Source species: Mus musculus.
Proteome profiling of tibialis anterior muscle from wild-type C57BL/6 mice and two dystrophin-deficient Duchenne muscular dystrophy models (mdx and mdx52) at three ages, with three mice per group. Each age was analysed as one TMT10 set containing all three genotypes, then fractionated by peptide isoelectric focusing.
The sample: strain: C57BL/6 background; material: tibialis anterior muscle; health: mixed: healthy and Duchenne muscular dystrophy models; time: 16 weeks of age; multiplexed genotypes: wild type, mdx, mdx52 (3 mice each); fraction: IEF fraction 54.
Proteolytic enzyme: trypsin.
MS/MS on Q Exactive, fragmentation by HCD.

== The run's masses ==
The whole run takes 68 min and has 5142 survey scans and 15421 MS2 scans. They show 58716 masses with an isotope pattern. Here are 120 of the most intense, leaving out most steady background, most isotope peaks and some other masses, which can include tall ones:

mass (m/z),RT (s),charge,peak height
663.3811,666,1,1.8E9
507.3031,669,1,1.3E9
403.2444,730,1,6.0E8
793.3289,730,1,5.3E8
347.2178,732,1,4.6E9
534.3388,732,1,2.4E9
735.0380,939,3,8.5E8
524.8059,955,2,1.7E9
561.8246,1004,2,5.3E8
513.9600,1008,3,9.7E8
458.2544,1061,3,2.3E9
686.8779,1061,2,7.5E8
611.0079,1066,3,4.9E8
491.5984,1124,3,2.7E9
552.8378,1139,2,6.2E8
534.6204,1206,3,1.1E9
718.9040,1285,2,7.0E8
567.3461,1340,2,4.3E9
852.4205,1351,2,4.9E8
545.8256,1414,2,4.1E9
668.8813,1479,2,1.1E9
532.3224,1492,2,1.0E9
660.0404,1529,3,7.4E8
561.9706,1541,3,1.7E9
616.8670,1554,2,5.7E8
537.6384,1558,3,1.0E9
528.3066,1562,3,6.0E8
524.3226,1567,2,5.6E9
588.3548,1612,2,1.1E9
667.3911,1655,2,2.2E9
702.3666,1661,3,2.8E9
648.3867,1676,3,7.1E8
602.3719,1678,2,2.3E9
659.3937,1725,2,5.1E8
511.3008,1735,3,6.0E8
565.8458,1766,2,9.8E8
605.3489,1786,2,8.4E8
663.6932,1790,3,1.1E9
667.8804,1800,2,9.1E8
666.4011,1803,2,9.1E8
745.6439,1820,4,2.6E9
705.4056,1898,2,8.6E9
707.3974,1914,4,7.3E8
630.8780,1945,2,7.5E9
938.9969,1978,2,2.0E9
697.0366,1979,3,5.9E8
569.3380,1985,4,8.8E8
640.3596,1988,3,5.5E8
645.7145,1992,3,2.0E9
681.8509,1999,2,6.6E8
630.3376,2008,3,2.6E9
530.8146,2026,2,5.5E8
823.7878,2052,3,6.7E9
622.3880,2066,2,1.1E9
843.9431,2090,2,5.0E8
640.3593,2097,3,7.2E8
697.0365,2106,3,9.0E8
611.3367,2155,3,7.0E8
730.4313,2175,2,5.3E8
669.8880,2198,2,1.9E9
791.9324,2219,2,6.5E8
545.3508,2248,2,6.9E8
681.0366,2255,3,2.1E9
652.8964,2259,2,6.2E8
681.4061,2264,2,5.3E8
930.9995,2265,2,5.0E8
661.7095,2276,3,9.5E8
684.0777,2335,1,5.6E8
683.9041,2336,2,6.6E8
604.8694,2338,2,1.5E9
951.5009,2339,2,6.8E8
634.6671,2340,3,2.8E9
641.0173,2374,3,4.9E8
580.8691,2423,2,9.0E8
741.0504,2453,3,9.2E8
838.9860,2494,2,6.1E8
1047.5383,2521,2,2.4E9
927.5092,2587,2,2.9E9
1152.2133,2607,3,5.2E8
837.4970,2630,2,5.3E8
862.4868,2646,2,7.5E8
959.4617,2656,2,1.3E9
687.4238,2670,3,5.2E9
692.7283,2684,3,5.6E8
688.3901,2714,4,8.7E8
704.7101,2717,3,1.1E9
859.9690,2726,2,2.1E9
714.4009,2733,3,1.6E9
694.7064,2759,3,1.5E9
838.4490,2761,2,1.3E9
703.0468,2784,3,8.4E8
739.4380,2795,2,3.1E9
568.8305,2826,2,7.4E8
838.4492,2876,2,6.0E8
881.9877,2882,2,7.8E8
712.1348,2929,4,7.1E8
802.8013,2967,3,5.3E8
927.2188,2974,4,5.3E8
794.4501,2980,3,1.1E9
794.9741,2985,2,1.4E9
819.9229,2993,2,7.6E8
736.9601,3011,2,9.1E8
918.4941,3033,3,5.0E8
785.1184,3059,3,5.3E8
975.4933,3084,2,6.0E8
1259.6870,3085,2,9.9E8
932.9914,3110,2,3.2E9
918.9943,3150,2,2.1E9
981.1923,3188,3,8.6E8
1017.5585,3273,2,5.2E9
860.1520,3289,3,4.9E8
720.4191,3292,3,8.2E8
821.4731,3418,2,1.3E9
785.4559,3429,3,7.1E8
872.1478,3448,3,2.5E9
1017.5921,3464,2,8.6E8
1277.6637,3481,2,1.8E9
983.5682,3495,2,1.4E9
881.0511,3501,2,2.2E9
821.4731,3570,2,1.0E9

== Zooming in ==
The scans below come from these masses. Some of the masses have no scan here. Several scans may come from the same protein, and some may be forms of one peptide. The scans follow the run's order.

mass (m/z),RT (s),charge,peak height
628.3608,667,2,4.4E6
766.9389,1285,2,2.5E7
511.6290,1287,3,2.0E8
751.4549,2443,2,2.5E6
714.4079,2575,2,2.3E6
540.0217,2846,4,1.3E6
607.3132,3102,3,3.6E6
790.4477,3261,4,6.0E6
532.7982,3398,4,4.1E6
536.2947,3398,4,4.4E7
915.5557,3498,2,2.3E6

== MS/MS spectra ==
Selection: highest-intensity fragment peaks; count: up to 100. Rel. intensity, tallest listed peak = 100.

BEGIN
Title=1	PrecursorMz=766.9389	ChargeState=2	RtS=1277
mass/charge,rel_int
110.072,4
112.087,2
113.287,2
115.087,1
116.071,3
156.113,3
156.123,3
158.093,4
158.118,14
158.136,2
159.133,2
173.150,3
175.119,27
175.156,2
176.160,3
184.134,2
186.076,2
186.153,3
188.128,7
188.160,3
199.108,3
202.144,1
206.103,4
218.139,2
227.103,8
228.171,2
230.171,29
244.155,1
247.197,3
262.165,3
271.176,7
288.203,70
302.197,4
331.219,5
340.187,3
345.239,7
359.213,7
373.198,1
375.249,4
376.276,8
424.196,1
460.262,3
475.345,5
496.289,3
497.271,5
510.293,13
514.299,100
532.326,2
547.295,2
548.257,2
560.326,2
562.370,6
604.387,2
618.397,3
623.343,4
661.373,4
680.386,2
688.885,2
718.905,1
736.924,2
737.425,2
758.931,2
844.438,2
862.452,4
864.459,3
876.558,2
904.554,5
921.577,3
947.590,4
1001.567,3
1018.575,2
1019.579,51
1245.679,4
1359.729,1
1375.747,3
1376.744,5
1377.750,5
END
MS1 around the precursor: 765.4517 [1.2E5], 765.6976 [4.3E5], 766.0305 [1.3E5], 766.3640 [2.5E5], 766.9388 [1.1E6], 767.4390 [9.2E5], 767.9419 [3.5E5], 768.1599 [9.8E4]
Plausible peptides:
* [+229.1629]-ETSK[+229.1629]DPELR [very high]
Protein: Sepiapterin reductase (Spr, Q64105)
Explained peaks:
ion	m/z
imm. R-NH3	112.087
y(1)-NH3	158.093
y(1)	175.119
internal PE-CO	199.108
internal PE	227.103
cleaved tag	230.171
y(2)-NH3	271.176
y(2)	288.203
a(1)	331.219
internal PEL	340.187
b(1)	359.213
b(2)	460.262
y(4)-H2O	496.289
y(4)-NH3	497.271
b(5)²⁺	510.293
y(4)	514.299
b(3)	547.295
internal SK[+229.1629]D	560.326
b(7)²⁺	623.343
internal TSK[+229.1629]D	661.373
a(4)	876.558
b(4)	904.554
b(5)-H2O	1001.567
b(5)	1019.579
b(7)	1245.679

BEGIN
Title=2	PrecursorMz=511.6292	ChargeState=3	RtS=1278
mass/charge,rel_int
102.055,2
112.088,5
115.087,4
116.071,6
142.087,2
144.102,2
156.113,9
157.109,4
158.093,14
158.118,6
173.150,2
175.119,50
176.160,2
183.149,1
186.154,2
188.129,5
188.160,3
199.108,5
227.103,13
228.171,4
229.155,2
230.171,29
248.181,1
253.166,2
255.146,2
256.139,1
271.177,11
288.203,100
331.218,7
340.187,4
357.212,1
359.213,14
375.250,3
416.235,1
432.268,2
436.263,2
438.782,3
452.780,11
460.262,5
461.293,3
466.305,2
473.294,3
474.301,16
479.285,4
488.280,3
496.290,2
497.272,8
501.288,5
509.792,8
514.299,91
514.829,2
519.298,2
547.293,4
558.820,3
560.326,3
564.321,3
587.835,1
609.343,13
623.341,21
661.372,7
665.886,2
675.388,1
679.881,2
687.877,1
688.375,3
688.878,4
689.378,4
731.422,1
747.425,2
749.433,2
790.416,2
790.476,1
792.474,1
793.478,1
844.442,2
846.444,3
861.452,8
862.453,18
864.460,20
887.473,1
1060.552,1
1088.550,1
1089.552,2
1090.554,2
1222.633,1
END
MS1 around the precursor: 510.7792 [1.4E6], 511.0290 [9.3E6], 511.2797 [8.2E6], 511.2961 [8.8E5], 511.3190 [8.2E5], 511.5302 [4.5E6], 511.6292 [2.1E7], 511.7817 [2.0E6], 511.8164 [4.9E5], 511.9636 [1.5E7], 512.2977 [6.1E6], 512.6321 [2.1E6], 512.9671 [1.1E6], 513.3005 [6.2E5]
Same neutral mass as scan 1, in a different charge state and at about the same time. The peaks in common include that scan's b(1), b(2), b(3), b(7)²⁺, y(1), y(2) and y(4).
Plausible peptides:
* [+229.1629]-ETSK[+229.1629]DPELR [very high]
Protein: Sepiapterin reductase (Spr, Q64105)
Explained peaks:
ion	m/z
imm. E	102.055
imm. R-NH3	112.088
y(1)-H2O	157.109
y(1)-NH3	158.093
y(1)	175.119
internal PE-CO	199.108
internal PE	227.103
cleaved tag	230.171
y(2)-NH3	271.177
y(2)	288.203
a(1)	331.218
internal PEL	340.187
b(1)	359.213
a(2)	432.268
b(4)²⁺	452.780
b(2)	460.262
internal K[+229.1629]D	473.294
y(4)-H2O	496.290
y(4)-NH3	497.272
b(5)-H2O²⁺	501.288
y(4)	514.299
a(3)	519.298
b(3)	547.293
b(6)²⁺	558.820
internal SK[+229.1629]D	560.326
y(8)²⁺	587.835
b(7)²⁺	623.341
internal TSK[+229.1629]D	661.372
b(8)²⁺	679.881

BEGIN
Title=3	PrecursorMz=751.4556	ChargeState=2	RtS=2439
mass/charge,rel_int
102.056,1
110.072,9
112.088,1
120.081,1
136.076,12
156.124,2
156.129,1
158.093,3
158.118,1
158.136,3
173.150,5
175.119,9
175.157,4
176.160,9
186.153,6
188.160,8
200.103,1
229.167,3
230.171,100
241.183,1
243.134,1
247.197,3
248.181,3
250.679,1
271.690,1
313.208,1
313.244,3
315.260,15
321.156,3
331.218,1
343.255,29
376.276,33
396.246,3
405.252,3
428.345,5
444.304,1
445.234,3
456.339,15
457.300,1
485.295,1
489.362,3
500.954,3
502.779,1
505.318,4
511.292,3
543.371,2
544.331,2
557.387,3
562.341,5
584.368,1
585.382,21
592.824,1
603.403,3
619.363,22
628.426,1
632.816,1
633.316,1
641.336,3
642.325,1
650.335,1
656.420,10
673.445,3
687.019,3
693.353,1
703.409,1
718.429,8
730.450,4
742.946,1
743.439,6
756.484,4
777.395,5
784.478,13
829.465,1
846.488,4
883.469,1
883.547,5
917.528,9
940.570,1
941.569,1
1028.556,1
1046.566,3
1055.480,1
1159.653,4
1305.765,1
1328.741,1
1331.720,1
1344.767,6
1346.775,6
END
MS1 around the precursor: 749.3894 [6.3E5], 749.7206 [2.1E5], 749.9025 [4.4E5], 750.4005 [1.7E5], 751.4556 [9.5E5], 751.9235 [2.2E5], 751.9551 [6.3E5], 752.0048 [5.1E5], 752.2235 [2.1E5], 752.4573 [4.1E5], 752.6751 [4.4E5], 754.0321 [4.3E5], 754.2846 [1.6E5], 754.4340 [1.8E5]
Plausible peptides:
* [+229.1629]-LIEAQVGGEK[+229.1629] [very high]
Protein: Aconitate hydratase, mitochondrial (Aco2, Q99KI0)
Explained peaks:
ion	m/z
imm. E	102.056
internal AQ	200.103
cleaved tag	230.171
internal IE	243.134
a(1)	315.260
b(1)	343.255
y(1)	376.276
a(2)	428.345
b(2)	456.339
y(2)	505.318
y(3)-H2O	544.331
a(3)	557.387
y(3)	562.341
b(3)	585.382
y(4)	619.363
a(4)	628.426
b(4)	656.420
y(5)	718.429
parent-NH3²⁺	742.946
a(5)	756.484
b(5)	784.478
y(6)-NH3	829.465
y(6)	846.488
b(6)	883.547
y(7)	917.528
b(7)	940.570
b(7) M+1	941.569
y(8)-H2O	1028.556
y(8)	1046.566
y(9)	1159.653

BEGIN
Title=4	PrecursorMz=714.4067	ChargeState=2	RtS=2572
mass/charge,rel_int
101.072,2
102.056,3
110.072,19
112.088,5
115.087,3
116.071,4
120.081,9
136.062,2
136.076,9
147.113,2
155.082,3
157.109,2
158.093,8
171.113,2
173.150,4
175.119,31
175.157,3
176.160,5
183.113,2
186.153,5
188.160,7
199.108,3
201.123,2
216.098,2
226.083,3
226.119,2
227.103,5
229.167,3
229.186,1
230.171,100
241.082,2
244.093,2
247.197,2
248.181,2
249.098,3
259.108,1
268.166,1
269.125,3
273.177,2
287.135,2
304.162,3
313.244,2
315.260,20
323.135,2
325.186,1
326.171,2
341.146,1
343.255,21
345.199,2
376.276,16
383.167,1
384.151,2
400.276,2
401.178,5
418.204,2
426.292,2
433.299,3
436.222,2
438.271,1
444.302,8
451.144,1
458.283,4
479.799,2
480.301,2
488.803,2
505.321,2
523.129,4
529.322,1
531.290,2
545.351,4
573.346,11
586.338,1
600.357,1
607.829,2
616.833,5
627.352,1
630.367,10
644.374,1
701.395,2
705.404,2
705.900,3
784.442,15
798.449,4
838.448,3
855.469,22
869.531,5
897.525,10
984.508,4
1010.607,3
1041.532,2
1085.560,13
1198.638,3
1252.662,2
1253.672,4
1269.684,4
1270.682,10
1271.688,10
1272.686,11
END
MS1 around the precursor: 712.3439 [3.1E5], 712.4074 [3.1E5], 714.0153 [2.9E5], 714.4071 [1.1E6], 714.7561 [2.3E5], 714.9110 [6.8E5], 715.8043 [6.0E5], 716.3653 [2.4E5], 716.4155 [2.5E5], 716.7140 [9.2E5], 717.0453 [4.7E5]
Plausible peptides:
* [+229.1629]-ITEGPGLLNER [very high]
Protein: Inactive serine protease PAMR1 (Pamr1, Q8BU25)
Explained peaks:
ion	m/z
imm. E	102.056
imm. R-NH3	112.088
y(1)-H2O	157.109
y(1)-NH3	158.093
y(1)	175.119
cleaved tag	230.171
internal PGL	268.166
y(2)-NH3	287.135
y(2)	304.162
a(1)	315.260
internal GPGL	325.186
internal EGPG	341.146
b(1)	343.255
y(3)-NH3	401.178
y(3)	418.204
b(2)-H2O	426.292
b(2)	444.302
y(4)	531.290
a(3)	545.351
b(3)	573.346
y(5)-NH3	627.352
b(4)	630.367
y(5)	644.374
y(6)	701.395
parent-H2O²⁺	705.404
parent-NH3²⁺	705.900
b(6)	784.442
y(7)	798.449
y(8)-NH3	838.448
y(8)	855.469
a(7)	869.531
b(7)	897.525
y(9)	984.508
b(8)	1010.607
y(10)	1085.560

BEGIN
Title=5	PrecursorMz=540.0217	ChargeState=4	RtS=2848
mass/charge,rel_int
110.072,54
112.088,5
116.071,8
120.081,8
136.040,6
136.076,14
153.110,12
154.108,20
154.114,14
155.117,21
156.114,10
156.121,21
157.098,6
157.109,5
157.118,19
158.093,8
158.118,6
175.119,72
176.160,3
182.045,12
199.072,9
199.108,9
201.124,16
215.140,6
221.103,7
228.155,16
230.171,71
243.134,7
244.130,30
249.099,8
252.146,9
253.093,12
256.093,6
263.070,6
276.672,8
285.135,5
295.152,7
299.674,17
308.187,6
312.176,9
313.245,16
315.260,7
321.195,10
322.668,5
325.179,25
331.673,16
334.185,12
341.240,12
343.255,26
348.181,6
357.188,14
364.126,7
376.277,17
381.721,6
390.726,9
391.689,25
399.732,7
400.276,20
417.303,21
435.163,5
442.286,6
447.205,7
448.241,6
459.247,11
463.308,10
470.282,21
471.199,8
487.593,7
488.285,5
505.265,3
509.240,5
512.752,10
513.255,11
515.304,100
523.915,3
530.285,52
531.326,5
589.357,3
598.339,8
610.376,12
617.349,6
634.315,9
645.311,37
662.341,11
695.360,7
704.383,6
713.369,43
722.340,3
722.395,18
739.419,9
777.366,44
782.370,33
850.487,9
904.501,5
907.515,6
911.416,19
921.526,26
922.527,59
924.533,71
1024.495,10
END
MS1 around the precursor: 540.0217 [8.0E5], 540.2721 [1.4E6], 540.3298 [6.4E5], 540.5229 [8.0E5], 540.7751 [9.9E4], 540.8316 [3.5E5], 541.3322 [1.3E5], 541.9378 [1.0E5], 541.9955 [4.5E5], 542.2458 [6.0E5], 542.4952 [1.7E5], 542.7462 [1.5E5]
Plausible peptides:
* [+229.1629]-LGDM[+15.9949]DLSGVLEHDAFHR [very high]
Protein: Retinoblastoma-like protein 2 (Rbl2, Q64700)
Explained peaks:
ion	m/z
imm. H	110.072
imm. R-NH3	112.088
imm. F	120.081
y(1)-H2O	157.109
y(1)-NH3	158.093
y(1)	175.119
cleaved tag	230.171
internal SGV	244.130
y(2)-NH3	295.152
y(2)	312.176
a(1)	315.260
b(1)	343.255
y(6)²⁺	391.689
b(2)	400.276
y(7)-H2O²⁺	447.205
y(3)	459.247
internal HDAF	471.199
y(8)²⁺	512.752
y(4)-NH3	513.255
b(3)	515.304
y(4)	530.285
b(4)-CH4SO	598.339
y(11)²⁺	634.315
y(5)	645.311
b(4)	662.341
b(5)-CH4SO	713.369
b(5)	777.366
y(6)	782.370
y(7)	911.416
y(8)	1024.495

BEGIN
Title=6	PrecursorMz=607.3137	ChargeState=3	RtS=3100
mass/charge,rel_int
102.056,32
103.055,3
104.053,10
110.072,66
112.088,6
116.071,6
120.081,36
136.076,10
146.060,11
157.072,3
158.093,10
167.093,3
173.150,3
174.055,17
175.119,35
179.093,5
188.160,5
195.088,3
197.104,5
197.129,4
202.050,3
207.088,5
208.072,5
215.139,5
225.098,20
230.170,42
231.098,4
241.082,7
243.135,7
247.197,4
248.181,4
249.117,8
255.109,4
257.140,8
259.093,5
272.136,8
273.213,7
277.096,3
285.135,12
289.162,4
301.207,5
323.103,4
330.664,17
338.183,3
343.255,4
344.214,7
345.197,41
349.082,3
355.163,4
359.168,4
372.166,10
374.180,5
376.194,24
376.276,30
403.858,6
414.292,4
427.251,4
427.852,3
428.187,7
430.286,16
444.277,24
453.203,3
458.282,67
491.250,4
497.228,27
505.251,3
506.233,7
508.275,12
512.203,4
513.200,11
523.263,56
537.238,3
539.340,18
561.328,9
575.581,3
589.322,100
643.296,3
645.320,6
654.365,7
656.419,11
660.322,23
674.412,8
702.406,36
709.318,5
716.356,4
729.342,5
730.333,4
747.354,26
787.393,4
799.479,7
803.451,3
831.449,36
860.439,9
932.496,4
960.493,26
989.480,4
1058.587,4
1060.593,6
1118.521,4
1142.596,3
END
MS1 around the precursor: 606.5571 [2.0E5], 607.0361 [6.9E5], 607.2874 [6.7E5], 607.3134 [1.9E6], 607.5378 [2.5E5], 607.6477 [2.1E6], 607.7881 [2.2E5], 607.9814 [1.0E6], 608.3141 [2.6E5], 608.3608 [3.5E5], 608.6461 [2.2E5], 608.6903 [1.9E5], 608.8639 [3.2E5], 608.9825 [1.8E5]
Plausible peptides:
* [+229.1629]-DIMIEELSHFSNR [very high]
Protein: Myozenin-2 (Myoz2, Q9JJW5)
Explained peaks:
ion	m/z
imm. E	102.056
imm. M	104.053
imm. H	110.072
imm. R-NH3	112.088
imm. F	120.081
y(1)-NH3	158.093
y(1)	175.119
internal SH-CO	197.104
internal SH-H2O	207.088
internal IE-CO	215.139
internal SH	225.098
cleaved tag	230.170
internal EE-CO	231.098
internal EE-H2O	241.082
internal IE	243.135
internal HF-CO	257.140
internal EE	259.093
y(2)-NH3	272.136
internal HF	285.135
y(2)	289.162
y(5)²⁺	330.664
internal LSH	338.183
b(1)	345.197
y(3)-NH3	359.168
internal SHF	372.166
y(6)²⁺	374.180
y(3)	376.194
a(2)	430.286
b(2)	458.282
y(4)-H2O	505.251
y(4)-NH3	506.233
y(4)	523.263
a(3)	561.328
b(3)	589.322
y(5)-NH3	643.296
y(5)	660.322
a(4)	674.412
b(4)	702.406
y(6)-H2O	729.342
y(6)-NH3	730.333
y(6)	747.354
a(5)	803.451
b(5)	831.449
y(7)	860.439
a(6)	932.496
b(6)	960.493
y(8)	989.480
y(9)	1118.521
b(8)-H2O	1142.596

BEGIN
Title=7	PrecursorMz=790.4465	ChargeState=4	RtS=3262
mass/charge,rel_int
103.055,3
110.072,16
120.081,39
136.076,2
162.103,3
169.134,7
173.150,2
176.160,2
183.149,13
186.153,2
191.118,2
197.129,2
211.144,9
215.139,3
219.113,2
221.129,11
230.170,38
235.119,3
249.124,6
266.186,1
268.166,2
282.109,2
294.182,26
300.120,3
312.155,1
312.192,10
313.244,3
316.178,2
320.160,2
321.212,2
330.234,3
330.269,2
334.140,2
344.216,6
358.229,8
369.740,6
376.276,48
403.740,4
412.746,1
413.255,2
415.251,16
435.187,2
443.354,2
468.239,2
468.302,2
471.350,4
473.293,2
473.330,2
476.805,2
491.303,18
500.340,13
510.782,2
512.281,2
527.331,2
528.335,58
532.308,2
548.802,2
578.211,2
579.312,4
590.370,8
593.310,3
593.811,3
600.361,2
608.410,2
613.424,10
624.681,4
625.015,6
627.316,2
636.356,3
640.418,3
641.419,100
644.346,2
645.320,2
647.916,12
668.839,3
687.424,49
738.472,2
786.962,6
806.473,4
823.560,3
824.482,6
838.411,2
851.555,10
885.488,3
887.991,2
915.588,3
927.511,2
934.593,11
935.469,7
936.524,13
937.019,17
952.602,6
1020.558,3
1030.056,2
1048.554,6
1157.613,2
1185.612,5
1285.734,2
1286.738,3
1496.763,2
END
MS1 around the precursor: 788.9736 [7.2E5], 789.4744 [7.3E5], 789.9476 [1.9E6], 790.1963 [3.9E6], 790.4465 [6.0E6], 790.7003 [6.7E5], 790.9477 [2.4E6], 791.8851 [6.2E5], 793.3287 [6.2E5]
Plausible peptides:
* [+229.1629]-QGLLPLTFADPSDYN[+0.9840]K[+229.1629]IHPVDK[+229.1629] at M+2 [high]
Protein: Aconitate hydratase, mitochondrial (Aco2, Q99KI0)
Explained peaks:
ion	m/z
imm. H	110.072
imm. F	120.081
imm. Y	136.076
internal PV-CO	169.134
internal LP-CO	183.149
internal FA-CO	191.118
internal PV	197.129
internal LP	211.144
internal LT	215.139
internal FA	219.113
internal TF-CO	221.129
cleaved tag	230.170
internal HP	235.119
internal TF	249.124
internal DPS-H2O	282.109
internal PLT-H2O	294.182
internal DPS	300.120
internal PVD	312.155
internal PLT	312.192
internal TFA	320.160
a(1)	330.234
internal FAD	334.140
y(4)²⁺	344.216
b(1)	358.229
y(1)	376.276
y(5)-H2O²⁺	403.740
y(5)²⁺	412.746
b(2)	415.251
internal TFAD	435.187
internal K[+229.1629]I-CO	443.354
internal K[+229.1629]I	471.350
y(2)-H2O	473.293
y(2)	491.303
a(3)	500.340
b(3)	528.335
internal PSDYN[+0.9840]	578.211
y(3)	590.370
internal K[+229.1629]IH	608.410
a(4)	613.424
y(12)³⁺	624.681
y(12)³⁺ M+1	625.015
internal YN[+0.9840]K[+229.1629]	636.356
b(4)	641.419
internal PLTFAD	645.320
y(7)²⁺	647.916
y(4)	687.424
b(5)	738.472
y(9)²⁺	786.962
y(5)-H2O	806.473
a(6)	823.560
y(5)	824.482
b(6)	851.555
y(11)²⁺	887.991
y(12)-H2O²⁺	927.511
b(7)-H2O	934.593
internal PSDYN[+0.9840]K[+229.1629]	935.469
y(12)²⁺	936.524
y(12)²⁺ M+1	937.019
b(7)	952.602
b(10)	1285.734
b(10) M+1	1286.738

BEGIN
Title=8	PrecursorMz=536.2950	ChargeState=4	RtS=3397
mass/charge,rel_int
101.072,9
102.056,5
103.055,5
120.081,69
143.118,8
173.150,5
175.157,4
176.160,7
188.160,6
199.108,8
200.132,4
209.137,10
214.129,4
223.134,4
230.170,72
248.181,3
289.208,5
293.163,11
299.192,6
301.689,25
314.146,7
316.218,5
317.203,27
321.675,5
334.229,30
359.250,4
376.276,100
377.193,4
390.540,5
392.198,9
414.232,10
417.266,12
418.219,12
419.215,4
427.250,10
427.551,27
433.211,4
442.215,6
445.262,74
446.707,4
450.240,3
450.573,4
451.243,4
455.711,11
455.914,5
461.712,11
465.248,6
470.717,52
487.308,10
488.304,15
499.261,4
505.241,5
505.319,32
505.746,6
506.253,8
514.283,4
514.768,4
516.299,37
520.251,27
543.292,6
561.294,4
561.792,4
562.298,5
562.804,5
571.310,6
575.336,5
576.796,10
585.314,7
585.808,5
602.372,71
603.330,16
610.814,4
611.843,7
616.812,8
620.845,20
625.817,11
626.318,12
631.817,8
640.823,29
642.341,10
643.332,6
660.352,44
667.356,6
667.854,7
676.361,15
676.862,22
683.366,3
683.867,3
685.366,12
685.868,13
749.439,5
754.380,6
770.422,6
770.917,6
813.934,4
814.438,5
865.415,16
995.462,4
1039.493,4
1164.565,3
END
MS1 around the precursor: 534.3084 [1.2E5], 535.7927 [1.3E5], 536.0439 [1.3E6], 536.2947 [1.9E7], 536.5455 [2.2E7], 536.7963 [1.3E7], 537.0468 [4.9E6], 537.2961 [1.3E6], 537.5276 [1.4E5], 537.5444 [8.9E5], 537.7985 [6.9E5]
Plausible peptides: no confident match

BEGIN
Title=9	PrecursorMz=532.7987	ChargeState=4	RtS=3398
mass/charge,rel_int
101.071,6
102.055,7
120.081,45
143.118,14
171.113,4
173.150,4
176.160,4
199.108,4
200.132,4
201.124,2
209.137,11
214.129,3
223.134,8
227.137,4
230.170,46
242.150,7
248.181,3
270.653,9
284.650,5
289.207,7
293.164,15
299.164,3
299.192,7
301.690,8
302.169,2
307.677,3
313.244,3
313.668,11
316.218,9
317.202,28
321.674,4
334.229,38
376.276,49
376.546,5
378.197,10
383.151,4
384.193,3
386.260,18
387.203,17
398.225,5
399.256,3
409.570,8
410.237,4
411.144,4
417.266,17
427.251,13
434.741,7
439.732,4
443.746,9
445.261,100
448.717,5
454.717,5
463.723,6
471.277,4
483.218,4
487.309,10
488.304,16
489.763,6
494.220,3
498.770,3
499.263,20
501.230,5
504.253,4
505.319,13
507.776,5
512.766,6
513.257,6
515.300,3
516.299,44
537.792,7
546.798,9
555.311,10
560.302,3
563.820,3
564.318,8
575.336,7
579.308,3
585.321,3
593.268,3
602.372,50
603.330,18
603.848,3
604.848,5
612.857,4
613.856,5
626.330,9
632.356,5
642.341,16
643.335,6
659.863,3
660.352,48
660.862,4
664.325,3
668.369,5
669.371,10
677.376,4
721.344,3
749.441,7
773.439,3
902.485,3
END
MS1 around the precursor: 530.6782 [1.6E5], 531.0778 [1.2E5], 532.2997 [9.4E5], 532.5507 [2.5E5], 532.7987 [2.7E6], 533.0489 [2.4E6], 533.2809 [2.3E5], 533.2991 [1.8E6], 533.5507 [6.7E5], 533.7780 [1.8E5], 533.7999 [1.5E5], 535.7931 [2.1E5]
Plausible peptides:
* [+229.1629]-SQASGIEVIQLFPEK[+229.1629] with an aluminium ion in place of three protons (+23.958 Da) (unlocalised) [high]
Protein: Apoptosis-inducing factor 1, mitochondrial (Aifm1, Q9Z0X1)
Explained peaks:
ion	m/z
imm. Q	101.071
imm. E	102.055
imm. F	120.081
internal GI-CO	143.118
internal GI	171.113
cleaved tag	230.170
internal IQ	242.150
a(1)	289.207
y(3)²⁺	313.668
b(1)	317.202
y(1)	376.276
y(4)-H2O²⁺	378.197
y(4)²⁺	387.203
a(2)	417.266
b(2)-H2O	427.251
y(5)-H2O²⁺	434.741
y(5)²⁺	443.746
b(2)	445.261
a(3)	488.304
y(6)-H2O²⁺	498.770
y(6)²⁺	507.776
b(3)	516.299
y(7)-H2O²⁺	555.311
y(7)²⁺	564.318
a(4)	575.336
b(4)-H2O	585.321
b(4)	603.330
y(8)-H2O²⁺	604.848
y(8)²⁺	613.856
y(3)	626.330
a(5)	632.356
b(5)-H2O	642.341
b(5)	660.352
y(9)-H2O²⁺	669.371
b(6)	773.439
b(7)	902.485

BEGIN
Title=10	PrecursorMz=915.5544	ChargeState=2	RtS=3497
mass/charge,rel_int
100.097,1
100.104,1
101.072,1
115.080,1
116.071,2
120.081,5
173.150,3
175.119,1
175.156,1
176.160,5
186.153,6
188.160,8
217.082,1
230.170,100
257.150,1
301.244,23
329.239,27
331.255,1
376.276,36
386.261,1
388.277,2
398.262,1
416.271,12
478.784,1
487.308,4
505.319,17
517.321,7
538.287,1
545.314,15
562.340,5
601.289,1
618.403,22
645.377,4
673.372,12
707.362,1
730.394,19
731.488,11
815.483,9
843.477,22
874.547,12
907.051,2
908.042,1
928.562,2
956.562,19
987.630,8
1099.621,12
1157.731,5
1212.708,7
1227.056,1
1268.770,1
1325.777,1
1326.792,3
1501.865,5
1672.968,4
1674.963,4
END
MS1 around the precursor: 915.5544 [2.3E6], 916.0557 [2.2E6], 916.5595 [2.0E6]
Plausible peptides:
* [+229.1629]-VSEQGLIE[+14.0157]ILEK[+229.1629] [high]
Protein: Programmed cell death protein 5 (Pdcd5, P56812)
Explained peaks:
ion	m/z
imm. Q	101.072
internal SE	217.082
cleaved tag	230.170
internal IE[+14.0157]	257.150
a(1)	301.244
b(1)	329.239
y(1)	376.276
a(2)	388.277
b(2)-H2O	398.262
b(2)	416.271
y(2)-H2O	487.308
y(2)	505.319
a(3)	517.321
b(3)	545.314
y(3)	618.403
a(4)	645.377
b(4)	673.372
b(5)	730.394
y(4)	731.488
a(6)	815.483
b(6)	843.477
y(5)	874.547
a(7)	928.562
b(7)	956.562
y(6)	987.630
b(8)	1099.621
y(8)	1157.731
b(9)	1212.708
y(9)-NH3	1268.770
y(11)	1501.865

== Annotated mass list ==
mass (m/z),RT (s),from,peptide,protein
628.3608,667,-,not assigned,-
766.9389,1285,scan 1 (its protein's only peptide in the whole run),[+229.1629]-ETSK[+229.1629]DPELR,Spr (rests on one peptide)
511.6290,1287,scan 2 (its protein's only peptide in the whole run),[+229.1629]-ETSK[+229.1629]DPELR,Spr (rests on one peptide)
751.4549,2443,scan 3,[+229.1629]-LIEAQVGGEK[+229.1629],Aco2
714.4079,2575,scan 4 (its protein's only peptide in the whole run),[+229.1629]-ITEGPGLLNER,Pamr1 (rests on one peptide)
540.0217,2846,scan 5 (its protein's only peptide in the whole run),[+229.1629]-LGDM[+15.9949]DLSGVLEHDAFHR,Rbl2 (rests on one peptide)
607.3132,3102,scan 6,[+229.1629]-DIMIEELSHFSNR,Myoz2
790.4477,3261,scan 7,[+229.1629]-QGLLPLTFADPSDYN[+0.9840]K[+229.1629]IHPVDK[+229.1629] at M+2,Aco2
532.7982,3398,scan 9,"[+229.1629]-SQASGIEVIQLFPEK[+229.1629], carrying an aluminium ion in place of three protons (+23.958 Da) at an undetermined site",Aifm1
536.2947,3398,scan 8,not assigned,-
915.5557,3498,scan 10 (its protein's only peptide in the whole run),[+229.1629]-VSEQGLIE[+14.0157]ILEK[+229.1629],Pdcd5 (rests on one peptide)

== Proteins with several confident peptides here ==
- Scans 3 and 7: 2 peptides of Aconitate hydratase, mitochondrial (Aco2, Q99KI0). These scans cover residues 129-138 and 702-723 of its 780 residues.